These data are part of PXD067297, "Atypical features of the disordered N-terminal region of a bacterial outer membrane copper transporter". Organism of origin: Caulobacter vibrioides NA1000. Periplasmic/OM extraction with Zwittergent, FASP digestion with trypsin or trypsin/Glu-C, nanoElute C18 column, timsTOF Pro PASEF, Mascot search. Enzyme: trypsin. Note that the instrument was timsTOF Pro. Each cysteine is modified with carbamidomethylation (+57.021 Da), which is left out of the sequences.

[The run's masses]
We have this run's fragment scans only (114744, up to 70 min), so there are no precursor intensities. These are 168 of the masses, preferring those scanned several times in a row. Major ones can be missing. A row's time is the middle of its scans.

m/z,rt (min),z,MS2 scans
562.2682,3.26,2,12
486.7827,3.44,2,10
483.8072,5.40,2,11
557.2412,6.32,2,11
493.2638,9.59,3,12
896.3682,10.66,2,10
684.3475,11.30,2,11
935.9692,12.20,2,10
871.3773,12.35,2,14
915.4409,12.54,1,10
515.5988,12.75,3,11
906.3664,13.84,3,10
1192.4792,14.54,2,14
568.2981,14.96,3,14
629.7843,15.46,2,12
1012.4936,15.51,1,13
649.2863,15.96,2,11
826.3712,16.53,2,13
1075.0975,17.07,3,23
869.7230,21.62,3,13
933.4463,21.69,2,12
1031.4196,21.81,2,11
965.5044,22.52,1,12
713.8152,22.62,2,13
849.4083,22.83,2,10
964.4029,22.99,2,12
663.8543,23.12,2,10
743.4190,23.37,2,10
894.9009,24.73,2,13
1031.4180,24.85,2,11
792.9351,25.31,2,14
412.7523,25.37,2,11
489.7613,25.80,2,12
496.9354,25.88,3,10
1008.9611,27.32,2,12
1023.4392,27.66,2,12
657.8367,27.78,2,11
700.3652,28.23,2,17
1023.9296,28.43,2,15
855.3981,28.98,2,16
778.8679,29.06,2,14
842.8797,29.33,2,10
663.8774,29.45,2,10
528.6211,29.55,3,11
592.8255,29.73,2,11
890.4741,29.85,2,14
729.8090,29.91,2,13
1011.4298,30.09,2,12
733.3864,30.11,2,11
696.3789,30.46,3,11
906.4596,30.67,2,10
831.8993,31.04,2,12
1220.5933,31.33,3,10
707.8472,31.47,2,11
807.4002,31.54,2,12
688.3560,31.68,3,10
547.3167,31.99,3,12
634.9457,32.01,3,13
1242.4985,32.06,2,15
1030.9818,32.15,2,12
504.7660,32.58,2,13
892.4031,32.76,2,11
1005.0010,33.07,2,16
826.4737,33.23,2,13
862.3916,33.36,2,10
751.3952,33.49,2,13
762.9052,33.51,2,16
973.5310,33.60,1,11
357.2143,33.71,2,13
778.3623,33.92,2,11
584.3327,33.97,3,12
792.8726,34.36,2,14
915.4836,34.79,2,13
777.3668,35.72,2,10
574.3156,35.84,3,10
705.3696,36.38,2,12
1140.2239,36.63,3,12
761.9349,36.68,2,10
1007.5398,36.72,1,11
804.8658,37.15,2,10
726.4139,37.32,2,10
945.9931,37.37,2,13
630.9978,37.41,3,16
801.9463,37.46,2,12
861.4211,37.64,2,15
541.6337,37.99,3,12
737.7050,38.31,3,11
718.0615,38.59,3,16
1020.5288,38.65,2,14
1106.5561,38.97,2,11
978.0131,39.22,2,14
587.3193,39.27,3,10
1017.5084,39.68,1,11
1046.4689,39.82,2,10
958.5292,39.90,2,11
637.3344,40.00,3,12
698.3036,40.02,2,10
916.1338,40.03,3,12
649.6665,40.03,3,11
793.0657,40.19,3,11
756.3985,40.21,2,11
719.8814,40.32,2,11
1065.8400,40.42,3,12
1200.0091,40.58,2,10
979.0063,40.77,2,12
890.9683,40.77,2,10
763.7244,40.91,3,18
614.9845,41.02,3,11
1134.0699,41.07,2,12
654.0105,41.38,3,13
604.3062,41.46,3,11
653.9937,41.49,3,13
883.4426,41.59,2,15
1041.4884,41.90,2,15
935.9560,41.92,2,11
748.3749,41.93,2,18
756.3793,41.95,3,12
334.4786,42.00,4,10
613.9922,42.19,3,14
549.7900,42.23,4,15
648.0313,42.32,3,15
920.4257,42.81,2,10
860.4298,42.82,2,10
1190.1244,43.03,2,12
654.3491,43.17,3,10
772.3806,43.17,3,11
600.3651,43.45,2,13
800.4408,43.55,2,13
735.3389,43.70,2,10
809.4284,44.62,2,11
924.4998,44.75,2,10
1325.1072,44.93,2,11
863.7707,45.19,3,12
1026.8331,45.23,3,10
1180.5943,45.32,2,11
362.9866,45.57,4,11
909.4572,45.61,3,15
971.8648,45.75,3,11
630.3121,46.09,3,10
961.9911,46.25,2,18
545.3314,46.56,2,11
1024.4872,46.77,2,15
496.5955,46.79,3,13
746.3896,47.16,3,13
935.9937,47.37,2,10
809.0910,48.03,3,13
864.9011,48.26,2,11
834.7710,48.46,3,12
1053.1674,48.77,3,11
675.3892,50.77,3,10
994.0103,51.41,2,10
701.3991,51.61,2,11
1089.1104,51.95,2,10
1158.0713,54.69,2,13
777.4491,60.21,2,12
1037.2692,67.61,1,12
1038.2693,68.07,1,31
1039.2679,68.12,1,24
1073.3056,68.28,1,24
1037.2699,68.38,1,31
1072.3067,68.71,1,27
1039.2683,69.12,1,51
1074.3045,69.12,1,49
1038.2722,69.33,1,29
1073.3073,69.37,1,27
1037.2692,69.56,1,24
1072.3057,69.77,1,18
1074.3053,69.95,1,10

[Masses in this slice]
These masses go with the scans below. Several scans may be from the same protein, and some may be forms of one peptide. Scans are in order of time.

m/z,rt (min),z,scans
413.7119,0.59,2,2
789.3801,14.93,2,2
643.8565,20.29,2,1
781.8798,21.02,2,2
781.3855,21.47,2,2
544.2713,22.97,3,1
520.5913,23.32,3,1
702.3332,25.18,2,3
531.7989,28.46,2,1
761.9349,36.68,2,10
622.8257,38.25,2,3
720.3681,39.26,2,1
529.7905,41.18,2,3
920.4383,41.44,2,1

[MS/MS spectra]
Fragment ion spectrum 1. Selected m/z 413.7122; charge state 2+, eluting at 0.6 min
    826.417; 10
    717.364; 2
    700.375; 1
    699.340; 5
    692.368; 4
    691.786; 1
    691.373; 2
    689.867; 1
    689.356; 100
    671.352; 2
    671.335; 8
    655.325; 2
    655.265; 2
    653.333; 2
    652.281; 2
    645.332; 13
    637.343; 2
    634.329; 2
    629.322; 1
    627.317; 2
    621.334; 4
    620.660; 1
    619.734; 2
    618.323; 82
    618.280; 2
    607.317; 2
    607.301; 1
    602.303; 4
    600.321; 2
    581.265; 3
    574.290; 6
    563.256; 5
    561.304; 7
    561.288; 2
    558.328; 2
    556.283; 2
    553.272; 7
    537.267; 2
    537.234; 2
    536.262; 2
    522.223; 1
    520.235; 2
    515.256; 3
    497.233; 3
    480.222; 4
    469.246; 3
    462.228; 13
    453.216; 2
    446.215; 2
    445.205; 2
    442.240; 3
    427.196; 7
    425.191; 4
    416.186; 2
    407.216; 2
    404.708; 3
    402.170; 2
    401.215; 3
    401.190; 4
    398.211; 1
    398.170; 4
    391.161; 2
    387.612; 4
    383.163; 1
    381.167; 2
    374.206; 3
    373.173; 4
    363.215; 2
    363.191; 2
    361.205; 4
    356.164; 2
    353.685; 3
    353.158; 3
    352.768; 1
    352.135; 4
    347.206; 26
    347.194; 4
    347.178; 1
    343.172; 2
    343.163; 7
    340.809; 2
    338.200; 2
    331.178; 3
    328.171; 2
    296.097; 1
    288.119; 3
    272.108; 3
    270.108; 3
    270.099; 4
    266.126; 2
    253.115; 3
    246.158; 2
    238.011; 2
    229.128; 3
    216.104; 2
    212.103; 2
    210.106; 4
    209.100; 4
Peak labels:
* 246.158 = y2 +AR
* 347.206 = y3 +T
* 462.228 = y4 +D
* 561.304 = y5 +V
* 618.323 = y6 +G
* 689.356 = y7 +A
* 209.100 = b2 +HA
* 266.126 = b3 +G
* 480.222 = b5 +VD
* 581.265 = b6 +T
* 229.128 = y2-NH3
* 445.205 = y4-NH3
* 600.321 = y6-H2O
* 671.352 = y7-H2O
* 347.178 = b4-H2O
* 563.256 = b6-H2O
* 553.272 = a6
* 404.708 = precursor-H2O^2+
* 826.417 = precursor
* 270.108 = int DTA-H2O
* 288.119 = int DTA
* 343.163 = int AGVD
* 373.173 = int GVDT
Proposed sequence: HAGVDTAR - 99%
Source protein: Intermediate filament-like cell shape determinant creS (creS, A0A0H3CD98)

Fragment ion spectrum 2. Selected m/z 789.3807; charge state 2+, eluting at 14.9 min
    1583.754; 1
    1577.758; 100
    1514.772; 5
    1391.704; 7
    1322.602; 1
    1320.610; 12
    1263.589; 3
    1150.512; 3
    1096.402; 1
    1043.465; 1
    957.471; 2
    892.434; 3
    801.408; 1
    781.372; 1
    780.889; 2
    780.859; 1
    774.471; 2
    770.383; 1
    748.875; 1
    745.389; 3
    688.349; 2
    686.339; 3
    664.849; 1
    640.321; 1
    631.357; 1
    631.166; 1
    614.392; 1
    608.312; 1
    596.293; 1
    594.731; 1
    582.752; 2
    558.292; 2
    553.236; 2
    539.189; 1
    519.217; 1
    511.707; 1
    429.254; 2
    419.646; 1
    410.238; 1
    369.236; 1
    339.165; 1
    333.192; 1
Peak labels:
* 333.192 = y3 +SAR
* 631.357 = y6 +GQI
* 745.389 = y7 +N
* 892.434 = y8 +M[Oxidation]
* 1150.512 = y10 +EE
* 1263.589 = y11 +L
* 1391.704 = y12 +K
* 686.339 = b6
* 429.254 = y4-NH3
* 410.238 = b4-H2O
* 780.859 = precursor-NH3^2+
* 1577.758 = precursor
Proposed sequence: ADKLEEM[Oxidation]NGQISAR - 99%
Source protein: Intermediate filament-like cell shape determinant creS (creS, A0A0H3CD98)

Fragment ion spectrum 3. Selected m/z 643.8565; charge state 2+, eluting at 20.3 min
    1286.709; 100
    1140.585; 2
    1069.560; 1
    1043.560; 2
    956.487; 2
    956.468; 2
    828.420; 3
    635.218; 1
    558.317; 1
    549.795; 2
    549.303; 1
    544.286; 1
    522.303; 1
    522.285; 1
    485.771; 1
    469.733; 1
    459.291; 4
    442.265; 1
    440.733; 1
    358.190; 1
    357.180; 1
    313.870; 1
Peak labels:
* 459.291 = y4
* 522.303 = y9^2+
* 828.420 = b8
* 956.487 = b9 +Q
* 1069.560 = b10 +L
* 1140.585 = b11 +A
* 442.265 = y4-NH3
* 549.303 = y10-NH3^2+
* 469.733 = b9-H2O^2+
* 1286.709 = precursor
Proposed sequence: ATAIERADQLAK - 90%
Source protein: Intermediate filament-like cell shape determinant creS (creS, A0A0H3CD98)

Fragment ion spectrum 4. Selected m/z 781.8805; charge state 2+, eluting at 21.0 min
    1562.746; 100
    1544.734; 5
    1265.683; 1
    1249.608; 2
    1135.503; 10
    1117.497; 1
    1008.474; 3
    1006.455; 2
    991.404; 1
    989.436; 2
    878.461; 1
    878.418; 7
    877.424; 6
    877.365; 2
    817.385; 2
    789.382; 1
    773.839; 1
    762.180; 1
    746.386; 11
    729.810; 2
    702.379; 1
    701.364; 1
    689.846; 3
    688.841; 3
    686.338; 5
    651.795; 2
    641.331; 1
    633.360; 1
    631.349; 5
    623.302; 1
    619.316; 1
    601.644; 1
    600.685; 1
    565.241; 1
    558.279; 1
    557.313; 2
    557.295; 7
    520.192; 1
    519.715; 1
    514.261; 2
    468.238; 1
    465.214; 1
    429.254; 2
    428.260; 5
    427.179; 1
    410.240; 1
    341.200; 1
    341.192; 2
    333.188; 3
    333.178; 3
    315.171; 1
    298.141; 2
Compared with scan 2, this peptide measures about 15.00 Da lighter. The peaks in common include that scan's b6, y3 and y6. Shifted by that mass: scan 2's y8 to 877.424, y10 to 1135.503.
Peak labels:
* 333.188 = y3 +SAR
* 631.349 = y6 +GQI
* 746.386 = y7 +N[Deamidated]
* 877.424 = y8 +M
* 1006.455 = y9 +E
* 1135.503 = y10 +E
* 688.841 = y12^2+ +KL
* 315.171 = b3 +ADK
* 557.295 = b5 +LE
* 686.338 = b6 +E
* 817.385 = b7 +M
* 989.436 = b9 +N[Deamidated]G
* 1117.497 = b10 +Q
* 428.260 = y4-H2O
* 429.254 = y4-NH3
* 298.141 = b3-NH3
* 410.240 = b4-H2O
* 789.382 = a7
* 1562.746 = precursor
Proposed sequence: ADKLEEMN[Deamidated]GQISAR - 98%
Source protein: Intermediate filament-like cell shape determinant creS (creS, A0A0H3CD98)

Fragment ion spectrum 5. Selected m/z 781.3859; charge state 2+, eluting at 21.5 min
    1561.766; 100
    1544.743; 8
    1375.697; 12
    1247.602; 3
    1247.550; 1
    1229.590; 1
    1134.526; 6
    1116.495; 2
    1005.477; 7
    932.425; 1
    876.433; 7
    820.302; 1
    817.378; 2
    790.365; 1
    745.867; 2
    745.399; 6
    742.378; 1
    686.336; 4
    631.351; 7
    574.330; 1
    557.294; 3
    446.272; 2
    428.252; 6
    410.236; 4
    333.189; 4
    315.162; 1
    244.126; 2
Compared with scan 4, this peptide measures about 0.99 Da lighter. Recurring here: that scan's b3, b5, b6, b7, y3 and y6. Moved by the same mass: that scan's b10 to 1116.495, y7 to 745.399, y8 to 876.433, y9 to 1005.477, y10 to 1134.526.
Peak labels:
* 333.189 = y3 +SAR
* 446.272 = y4 +I
* 574.330 = y5 +Q
* 631.351 = y6 +G
* 745.399 = y7 +N
* 876.433 = y8 +M
* 1005.477 = y9 +E
* 1134.526 = y10 +E
* 1247.602 = y11 +L
* 1375.697 = y12 +K
* 745.867 = y13^2+ +D
* 315.162 = b3 +ADK
* 428.252 = b4 +L
* 557.294 = b5 +E
* 686.336 = b6 +E
* 817.378 = b7 +M
* 1116.495 = b10 +NGQ
* 1229.590 = b11 +I
* 410.236 = b4-H2O
* 1561.766 = precursor
Proposed sequence: ADKLEEMNGQISAR - 99%
Source protein: Intermediate filament-like cell shape determinant creS (creS, A0A0H3CD98)

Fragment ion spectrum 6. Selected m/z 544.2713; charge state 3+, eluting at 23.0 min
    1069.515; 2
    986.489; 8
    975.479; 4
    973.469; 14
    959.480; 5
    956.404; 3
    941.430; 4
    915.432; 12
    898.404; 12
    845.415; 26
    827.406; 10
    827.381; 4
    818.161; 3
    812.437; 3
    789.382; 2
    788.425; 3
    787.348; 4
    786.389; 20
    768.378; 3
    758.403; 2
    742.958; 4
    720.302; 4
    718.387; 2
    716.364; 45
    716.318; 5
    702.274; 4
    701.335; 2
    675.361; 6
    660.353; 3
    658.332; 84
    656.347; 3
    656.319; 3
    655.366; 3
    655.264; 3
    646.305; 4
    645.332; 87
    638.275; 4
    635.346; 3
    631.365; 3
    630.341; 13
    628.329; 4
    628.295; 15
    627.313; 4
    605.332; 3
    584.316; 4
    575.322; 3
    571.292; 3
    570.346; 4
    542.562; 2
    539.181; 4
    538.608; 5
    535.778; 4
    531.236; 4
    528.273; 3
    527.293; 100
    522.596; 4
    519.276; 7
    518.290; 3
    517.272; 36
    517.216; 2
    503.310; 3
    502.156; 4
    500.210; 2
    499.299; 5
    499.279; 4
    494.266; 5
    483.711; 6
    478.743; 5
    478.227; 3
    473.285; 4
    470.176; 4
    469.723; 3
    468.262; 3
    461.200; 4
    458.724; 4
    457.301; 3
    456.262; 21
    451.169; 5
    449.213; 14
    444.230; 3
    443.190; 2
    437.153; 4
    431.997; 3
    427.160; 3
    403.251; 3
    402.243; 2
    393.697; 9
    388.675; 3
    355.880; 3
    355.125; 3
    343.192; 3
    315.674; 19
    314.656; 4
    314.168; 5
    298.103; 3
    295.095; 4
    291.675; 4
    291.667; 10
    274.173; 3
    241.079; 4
Peak labels:
* 402.243 = y3 +QVR
* 517.272 = y4 +D
* 645.332 = y5 +Q
* 716.364 = y6 +A
* 845.415 = y7 +E
* 973.469 = y8 +Q
* 456.262 = b4
* 527.293 = b5 +A
* 658.332 = b6 +M
* 786.389 = b7 +Q
* 393.697 = b7^2+
* 915.432 = b8 +E
* 986.489 = b9 +A
* 627.313 = y5-H2O
* 628.295 = y5-NH3
* 314.168 = y5-H2O^2+
* 314.656 = y5-NH3^2+
* 827.406 = y7-H2O
* 478.227 = y8-H2O^2+
* 768.378 = b7-H2O
* 898.404 = b8-NH3
* 449.213 = b8-H2O^2+
* 499.299 = a5
* 630.341 = a6
* 443.190 = int AQDQ
Proposed sequence: ARLDAMQEAQDQVR - 99%
Source protein: Intermediate filament-like cell shape determinant creS (creS, A0A0H3CD98)

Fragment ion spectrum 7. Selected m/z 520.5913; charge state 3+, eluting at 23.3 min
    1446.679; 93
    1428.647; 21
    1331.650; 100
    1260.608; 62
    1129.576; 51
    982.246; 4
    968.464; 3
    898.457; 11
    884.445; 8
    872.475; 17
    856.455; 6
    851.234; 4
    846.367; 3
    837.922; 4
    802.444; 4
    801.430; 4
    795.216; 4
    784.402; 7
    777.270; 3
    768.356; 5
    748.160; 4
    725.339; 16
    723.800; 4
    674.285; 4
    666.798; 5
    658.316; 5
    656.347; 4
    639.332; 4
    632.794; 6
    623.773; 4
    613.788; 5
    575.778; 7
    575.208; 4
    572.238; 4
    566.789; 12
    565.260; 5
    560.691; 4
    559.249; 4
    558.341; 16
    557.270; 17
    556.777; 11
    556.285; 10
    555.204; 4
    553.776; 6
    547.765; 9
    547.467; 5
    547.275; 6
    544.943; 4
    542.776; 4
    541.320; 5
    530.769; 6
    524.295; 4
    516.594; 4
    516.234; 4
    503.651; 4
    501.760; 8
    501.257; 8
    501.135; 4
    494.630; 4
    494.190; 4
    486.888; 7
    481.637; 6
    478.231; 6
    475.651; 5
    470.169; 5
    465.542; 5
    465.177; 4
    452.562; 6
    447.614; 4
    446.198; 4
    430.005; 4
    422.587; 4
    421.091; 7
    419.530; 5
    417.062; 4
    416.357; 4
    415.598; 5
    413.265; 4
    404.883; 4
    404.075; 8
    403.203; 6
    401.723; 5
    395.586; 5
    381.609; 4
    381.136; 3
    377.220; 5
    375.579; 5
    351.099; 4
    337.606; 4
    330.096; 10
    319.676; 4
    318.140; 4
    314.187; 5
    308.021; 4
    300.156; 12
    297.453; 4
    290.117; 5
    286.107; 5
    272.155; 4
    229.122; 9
Peak labels:
* 558.341 = y4
* 801.430 = y6 +QD
* 872.475 = y7 +A
* 501.257 = y8^2+ +E
* 1129.576 = y9 +Q
* 1260.608 = y10 +M
* 1331.650 = y11 +A
* 1446.679 = y12 +D
* 229.122 = b2 +LD
* 300.156 = b3 +A
* 559.249 = b5 +MQ
* 314.187 = y2-NH3
* 413.265 = y3-NH3
* 541.320 = y4-NH3
* 656.347 = y5-NH3
* 784.402 = y6-NH3
* 556.285 = y9-H2O^2+
* 556.777 = y9-NH3^2+
* 1428.647 = y12-H2O
* 272.155 = a3
* 501.760 = y8^2+ M+1
Proposed sequence: LDAMQEAQDQVRR - 99%
Source protein: Intermediate filament-like cell shape determinant creS (creS, A0A0H3CD98)

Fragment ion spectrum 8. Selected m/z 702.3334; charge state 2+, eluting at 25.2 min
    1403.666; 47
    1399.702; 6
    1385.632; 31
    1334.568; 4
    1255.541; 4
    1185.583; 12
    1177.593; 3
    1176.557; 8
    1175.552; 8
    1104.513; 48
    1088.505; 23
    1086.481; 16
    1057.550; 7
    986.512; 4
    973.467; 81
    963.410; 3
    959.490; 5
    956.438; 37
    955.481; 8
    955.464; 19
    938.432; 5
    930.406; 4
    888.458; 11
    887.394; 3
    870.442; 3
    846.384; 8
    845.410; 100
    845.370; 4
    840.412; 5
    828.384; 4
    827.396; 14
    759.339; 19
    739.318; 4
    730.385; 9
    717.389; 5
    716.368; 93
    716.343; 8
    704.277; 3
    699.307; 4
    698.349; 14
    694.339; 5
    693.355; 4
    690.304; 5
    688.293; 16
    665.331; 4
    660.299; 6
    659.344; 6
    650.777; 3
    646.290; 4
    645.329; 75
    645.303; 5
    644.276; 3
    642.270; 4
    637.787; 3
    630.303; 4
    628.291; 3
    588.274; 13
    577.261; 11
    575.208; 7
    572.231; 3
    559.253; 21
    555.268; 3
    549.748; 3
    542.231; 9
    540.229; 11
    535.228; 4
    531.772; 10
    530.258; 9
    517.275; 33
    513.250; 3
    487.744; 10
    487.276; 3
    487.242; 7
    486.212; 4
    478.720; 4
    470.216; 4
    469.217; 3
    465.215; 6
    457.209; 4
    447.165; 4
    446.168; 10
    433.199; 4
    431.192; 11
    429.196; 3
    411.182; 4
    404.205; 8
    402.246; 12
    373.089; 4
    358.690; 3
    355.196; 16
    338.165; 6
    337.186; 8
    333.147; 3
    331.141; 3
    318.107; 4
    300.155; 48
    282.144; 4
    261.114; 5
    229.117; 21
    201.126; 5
Against scan 7, this peptide measures about 156.10 Da lighter. Recurring here: scan 7's b2, b3 and b5. Shifted by that mass: that scan's y4 to 402.246 (y3 here), y6 to 645.329 (y5 here), y7 to 716.368 (y6 here), y9 to 973.467 (y8 here), y10 to 1104.513 (y9 here).
Peak labels:
* 402.246 = y3 +QVR
* 517.275 = y4 +D
* 645.329 = y5 +Q
* 716.368 = y6 +A
* 358.690 = y6^2+
* 845.410 = y7 +E
* 973.467 = y8 +Q
* 487.242 = y8^2+
* 1104.513 = y9 +M
* 1175.552 = y10 +A
* 588.274 = y10^2+
* 229.117 = b2 +LD
* 300.155 = b3 +A
* 431.192 = b4 +M
* 559.253 = b5 +Q
* 688.293 = b6 +E
* 759.339 = b7 +A
* 887.394 = b8 +Q
* 698.349 = y6-H2O
* 827.396 = y7-H2O
* 828.384 = y7-NH3
* 955.464 = y8-H2O
* 956.438 = y8-NH3
* 478.720 = y8-NH3^2+
* 1086.481 = y9-H2O
* 282.144 = b3-H2O
* 542.231 = b5-NH3
* 201.126 = a2
* 660.299 = a6
* 1403.666 = precursor
* 331.141 = int AMQ
* 446.168 = int DAMQ
* 1176.557 = y10 M+1
Proposed sequence: LDAMQEAQDQVR - 99%
Source protein: Intermediate filament-like cell shape determinant creS (creS, A0A0H3CD98)

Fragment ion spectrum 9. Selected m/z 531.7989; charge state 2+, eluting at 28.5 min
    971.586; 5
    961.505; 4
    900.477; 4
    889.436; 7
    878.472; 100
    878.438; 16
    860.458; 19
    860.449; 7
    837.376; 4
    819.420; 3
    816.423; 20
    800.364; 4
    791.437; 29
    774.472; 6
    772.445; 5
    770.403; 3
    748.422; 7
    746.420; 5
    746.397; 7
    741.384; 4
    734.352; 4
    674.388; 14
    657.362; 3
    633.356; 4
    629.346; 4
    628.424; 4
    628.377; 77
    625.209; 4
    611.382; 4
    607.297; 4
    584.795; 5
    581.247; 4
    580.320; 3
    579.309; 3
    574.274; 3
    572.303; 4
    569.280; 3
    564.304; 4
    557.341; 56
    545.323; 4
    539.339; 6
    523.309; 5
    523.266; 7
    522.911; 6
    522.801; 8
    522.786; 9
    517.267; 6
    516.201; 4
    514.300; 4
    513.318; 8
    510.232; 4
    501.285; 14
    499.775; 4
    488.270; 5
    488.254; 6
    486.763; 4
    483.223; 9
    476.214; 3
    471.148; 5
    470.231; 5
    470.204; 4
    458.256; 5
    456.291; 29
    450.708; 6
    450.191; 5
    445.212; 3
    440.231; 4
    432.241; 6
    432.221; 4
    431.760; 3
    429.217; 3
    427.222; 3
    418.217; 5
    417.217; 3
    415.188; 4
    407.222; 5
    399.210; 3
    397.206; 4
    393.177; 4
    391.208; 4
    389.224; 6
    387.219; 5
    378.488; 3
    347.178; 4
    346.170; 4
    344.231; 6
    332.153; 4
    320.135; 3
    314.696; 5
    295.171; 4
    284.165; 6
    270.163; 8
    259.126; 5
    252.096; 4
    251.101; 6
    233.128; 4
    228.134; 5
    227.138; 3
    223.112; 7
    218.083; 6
Peak labels:
* 456.291 = y4
* 557.341 = y5 +T
* 628.377 = y6 +A
* 314.696 = y6^2+
* 791.437 = y7 +Y
* 878.472 = y8 +S
* 607.297 = b6
* 539.339 = y5-H2O
* 270.163 = y5-H2O^2+
* 387.219 = y7-H2O^2+
* 860.458 = y8-H2O
* 417.217 = b4-H2O
* 488.254 = b5-H2O
* 579.309 = a6
* 522.801 = precursor-H2O^2+
* 251.101 = int SY
Proposed sequence: ALSYATPAIR - 99%
Source protein: SCP domain protein (CCNA_02202, A0A0H3C8G7)

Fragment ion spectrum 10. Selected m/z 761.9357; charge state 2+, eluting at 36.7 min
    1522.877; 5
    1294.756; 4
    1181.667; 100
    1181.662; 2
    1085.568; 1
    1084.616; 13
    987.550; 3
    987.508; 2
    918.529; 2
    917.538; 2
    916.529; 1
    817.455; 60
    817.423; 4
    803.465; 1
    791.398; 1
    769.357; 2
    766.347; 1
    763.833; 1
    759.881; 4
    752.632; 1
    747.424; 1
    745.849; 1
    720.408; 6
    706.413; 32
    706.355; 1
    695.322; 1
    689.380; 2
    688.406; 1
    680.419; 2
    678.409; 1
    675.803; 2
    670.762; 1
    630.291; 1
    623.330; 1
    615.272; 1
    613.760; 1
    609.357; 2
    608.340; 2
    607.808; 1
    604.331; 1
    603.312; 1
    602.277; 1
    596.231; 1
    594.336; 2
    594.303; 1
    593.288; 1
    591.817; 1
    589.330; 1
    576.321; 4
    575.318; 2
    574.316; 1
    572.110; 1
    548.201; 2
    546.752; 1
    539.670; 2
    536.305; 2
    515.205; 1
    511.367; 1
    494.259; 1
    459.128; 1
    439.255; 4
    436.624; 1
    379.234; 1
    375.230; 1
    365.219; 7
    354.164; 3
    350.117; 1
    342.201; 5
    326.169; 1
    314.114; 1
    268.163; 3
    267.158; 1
Peak labels:
* 720.408 = y7
* 817.455 = y8 +P
* 916.529 = y9 +V
* 987.550 = y10 +A
* 1084.616 = y11 +P
* 1181.667 = y12 +P
* 1294.756 = y13 +L
* 342.201 = b3 +IDL
* 439.255 = b4 +P
* 536.305 = b5 +P
* 706.413 = b7 +AV
* 803.465 = b8 +P
* 589.330 = b6-H2O
* 688.406 = b7-H2O
* 326.169 = int DLP
* 365.219 = int PPAV
* 379.234 = int LPPA
Proposed sequence: IDLPPAVPPPPNAPK - 90%
Source protein: ExbD-family protein (CCNA_00324, A0A0H3C4A4)

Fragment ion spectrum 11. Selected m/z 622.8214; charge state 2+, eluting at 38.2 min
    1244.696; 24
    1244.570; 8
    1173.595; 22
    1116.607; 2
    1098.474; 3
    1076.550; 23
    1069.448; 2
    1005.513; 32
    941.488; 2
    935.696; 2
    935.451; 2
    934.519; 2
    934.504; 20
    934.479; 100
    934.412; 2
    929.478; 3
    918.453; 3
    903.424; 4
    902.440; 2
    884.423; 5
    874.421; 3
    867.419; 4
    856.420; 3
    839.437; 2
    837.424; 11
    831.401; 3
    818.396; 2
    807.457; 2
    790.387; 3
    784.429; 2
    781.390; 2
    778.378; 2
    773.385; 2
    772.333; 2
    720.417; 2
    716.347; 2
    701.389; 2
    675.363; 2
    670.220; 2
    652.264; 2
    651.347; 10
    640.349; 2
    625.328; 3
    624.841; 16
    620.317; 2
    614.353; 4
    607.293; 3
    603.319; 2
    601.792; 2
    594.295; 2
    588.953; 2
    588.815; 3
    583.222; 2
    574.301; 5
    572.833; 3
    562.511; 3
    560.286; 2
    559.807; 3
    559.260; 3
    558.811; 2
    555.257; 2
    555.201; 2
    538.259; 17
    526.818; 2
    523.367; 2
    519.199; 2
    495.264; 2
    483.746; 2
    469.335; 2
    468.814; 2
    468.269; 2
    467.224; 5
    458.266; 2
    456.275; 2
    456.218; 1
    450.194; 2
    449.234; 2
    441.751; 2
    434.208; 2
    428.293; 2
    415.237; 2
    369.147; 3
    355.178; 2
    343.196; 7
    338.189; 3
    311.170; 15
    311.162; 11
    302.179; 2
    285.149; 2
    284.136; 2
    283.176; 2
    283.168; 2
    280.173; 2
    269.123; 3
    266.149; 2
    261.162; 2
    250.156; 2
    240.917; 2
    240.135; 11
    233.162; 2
Peak labels:
* 467.224 = y3 +YER
* 538.259 = y4 +A
* 651.347 = y5 +L
* 837.424 = y6 +W
* 934.479 = y7 +P
* 1005.513 = y8 +A
* 1076.550 = y9 +A
* 1173.595 = y10 +P
* 240.135 = b3 +APA
* 311.170 = b4 +A
* 594.295 = b6 +PW
* 941.488 = b9 +LAY
* 450.194 = y3-NH3
* 283.176 = a4
* 284.136 = int PW
* 355.178 = int APW
Proposed sequence: APAAPWLAYER - 50%; or APAAPWIAYER - 50%
I/L variants: identical fragment masses.
Source protein: SCP domain protein (CCNA_02202, A0A0H3C8G7)

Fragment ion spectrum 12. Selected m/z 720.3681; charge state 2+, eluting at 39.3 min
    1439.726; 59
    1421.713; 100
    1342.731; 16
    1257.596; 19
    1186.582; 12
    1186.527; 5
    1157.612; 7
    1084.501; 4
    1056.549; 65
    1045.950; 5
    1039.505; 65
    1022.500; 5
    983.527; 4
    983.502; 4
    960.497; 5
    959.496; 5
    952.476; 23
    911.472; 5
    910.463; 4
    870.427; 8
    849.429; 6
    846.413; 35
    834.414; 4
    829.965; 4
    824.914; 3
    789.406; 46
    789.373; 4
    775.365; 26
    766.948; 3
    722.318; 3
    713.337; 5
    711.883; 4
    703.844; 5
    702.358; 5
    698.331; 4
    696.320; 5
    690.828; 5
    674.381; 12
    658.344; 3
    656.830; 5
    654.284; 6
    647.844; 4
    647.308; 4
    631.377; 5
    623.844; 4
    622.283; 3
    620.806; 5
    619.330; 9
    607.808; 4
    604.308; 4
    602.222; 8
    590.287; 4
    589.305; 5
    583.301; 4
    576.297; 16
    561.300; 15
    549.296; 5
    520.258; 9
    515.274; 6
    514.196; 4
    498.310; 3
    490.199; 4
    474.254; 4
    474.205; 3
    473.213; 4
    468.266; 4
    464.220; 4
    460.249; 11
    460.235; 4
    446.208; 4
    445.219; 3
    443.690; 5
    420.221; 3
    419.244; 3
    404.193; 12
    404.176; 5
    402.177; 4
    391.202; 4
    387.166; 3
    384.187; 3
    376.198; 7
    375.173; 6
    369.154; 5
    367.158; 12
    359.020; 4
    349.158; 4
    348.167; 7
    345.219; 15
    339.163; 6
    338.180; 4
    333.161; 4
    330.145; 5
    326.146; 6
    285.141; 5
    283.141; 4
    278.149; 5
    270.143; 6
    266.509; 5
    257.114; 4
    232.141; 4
Peak labels:
* 345.219 = y3 +GLR
* 589.305 = y5 +DE
* 775.365 = y6 +W
* 846.413 = y7 +A
* 959.496 = y8 +L
* 1056.549 = y9 +P
* 1157.612 = y10 +T
* 283.141 = b3 +QGP
* 384.187 = b4 +T
* 1039.505 = y9-NH3
* 520.258 = y9-NH3^2+
* 367.158 = b4-NH3
* 464.220 = b5-NH3
* 834.414 = b8-NH3
* 1439.726 = precursor
* 960.497 = y8 M+1
Proposed sequence: QGPTPLAWDEGLR - 98%
Source protein: SCP domain protein (CCNA_02202, A0A0H3C8G7)

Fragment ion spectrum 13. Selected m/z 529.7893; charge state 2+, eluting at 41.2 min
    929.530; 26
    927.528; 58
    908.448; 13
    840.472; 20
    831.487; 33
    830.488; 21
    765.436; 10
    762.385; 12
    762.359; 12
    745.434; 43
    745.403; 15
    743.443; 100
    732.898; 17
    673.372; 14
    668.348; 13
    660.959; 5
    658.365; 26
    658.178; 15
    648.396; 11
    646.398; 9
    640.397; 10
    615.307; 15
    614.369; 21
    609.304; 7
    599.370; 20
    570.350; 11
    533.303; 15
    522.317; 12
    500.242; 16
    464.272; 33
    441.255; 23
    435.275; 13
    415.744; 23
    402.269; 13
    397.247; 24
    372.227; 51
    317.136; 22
Peak labels:
* 402.269 = y4
* 533.303 = y5 +M
* 646.398 = y6 +L
* 743.443 = y7 +P
* 372.227 = y7^2+
* 830.488 = y8 +S
* 415.744 = y8^2+
* 927.528 = y9 +P
* 464.272 = y9^2+
Proposed sequence: MPSPLMAALK - 99%
Source protein: ABC-type polysaccharide/polyol phosphate export system, permease component (CCNA_00671, A0A0H3C603)

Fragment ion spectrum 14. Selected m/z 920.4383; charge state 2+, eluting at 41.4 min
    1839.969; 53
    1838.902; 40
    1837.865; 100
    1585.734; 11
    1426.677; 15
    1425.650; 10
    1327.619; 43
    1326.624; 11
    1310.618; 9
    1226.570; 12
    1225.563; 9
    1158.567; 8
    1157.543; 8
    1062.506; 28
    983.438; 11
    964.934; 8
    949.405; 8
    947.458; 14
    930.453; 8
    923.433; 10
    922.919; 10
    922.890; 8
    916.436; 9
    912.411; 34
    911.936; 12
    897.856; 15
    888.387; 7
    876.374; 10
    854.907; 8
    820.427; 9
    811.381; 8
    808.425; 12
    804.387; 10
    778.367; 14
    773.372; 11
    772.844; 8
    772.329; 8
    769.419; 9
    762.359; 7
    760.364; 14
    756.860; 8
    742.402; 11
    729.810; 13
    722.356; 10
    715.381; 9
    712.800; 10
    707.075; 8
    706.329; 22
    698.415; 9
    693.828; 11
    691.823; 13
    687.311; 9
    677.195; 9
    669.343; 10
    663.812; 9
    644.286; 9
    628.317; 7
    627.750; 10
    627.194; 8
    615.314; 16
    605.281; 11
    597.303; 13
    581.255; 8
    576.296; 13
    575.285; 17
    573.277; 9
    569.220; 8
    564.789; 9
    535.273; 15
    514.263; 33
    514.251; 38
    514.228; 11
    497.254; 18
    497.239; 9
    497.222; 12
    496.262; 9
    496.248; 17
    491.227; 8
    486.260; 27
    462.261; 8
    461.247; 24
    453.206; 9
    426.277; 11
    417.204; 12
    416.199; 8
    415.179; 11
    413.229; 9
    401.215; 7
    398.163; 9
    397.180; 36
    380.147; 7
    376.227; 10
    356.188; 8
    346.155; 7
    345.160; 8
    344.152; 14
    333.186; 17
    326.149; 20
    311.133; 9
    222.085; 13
Peak labels:
* 333.186 = y2 +WK
* 461.247 = y3 +Q
* 575.285 = y4 +N
* 706.329 = y5 +M
* 947.458 = y7 +QI
* 1062.506 = y8 +D
* 1225.563 = y9 +Y
* 1326.624 = y10 +T
* 663.812 = y10^2+
* 1425.650 = y11 +V
* 344.152 = b4
* 514.263 = b6 +AV
* 615.314 = b7 +T
* 778.367 = b8 +Y
* 930.453 = y7-NH3
* 854.907 = y15-NH3^2+
* 326.149 = b4-H2O
* 397.180 = b5-H2O
* 398.163 = b5-NH3
* 496.248 = b6-H2O
* 497.239 = b6-NH3
* 597.303 = b7-H2O
* 760.364 = b8-H2O
* 876.374 = b9-NH3
* 486.260 = a6
* 911.936 = precursor-NH3^2+
* 1226.570 = y9 M+1
Proposed sequence: NAASAVTYDQIMNQWK - 99%
Source protein: SCP domain protein (CCNA_02202, A0A0H3C8G7)

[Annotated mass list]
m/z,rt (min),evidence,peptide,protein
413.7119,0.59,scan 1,HAGVDTAR,creS
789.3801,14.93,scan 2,ADKLEEM[Oxidation]NGQISAR,creS
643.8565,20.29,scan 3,ATAIERADQLAK,creS
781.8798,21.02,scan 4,ADKLEEMN[Deamidated]GQISAR,creS
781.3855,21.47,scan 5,ADKLEEMNGQISAR,creS
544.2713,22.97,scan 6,ARLDAMQEAQDQVR,creS
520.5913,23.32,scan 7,LDAMQEAQDQVRR,creS
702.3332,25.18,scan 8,LDAMQEAQDQVR,creS
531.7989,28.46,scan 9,ALSYATPAIR,SCP domain protein (A0A0H3C8G7)
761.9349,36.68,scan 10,IDLPPAVPPPPNAPK,ExbD-family protein (A0A0H3C4A4)
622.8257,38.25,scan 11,APAAPWLAYER (I or L uncertain),SCP domain protein (A0A0H3C8G7)
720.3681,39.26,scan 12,QGPTPLAWDEGLR,SCP domain protein (A0A0H3C8G7)
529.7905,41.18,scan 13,MPSPLMAALK,"ABC-type polysaccharide/polyol phosphate export system, permease component (A0A0H3C603)"
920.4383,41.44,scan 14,NAASAVTYDQIMNQWK,SCP domain protein (A0A0H3C8G7)

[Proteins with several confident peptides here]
- Scans 1, 2, 3, 4, 5, 6, 7 and 8: 6 peptides of Intermediate filament-like cell shape determinant creS (creS, A0A0H3CD98). These scans cover residues 294-307, 350-369 and 390-404 of its 457 residues.
- Scans 9, 11, 12 and 14: 4 peptides of SCP domain protein (CCNA_02202, A0A0H3C8G7). These scans cover residues 24-34, 67-79, 129-144 and 202-211 of its 265 residues.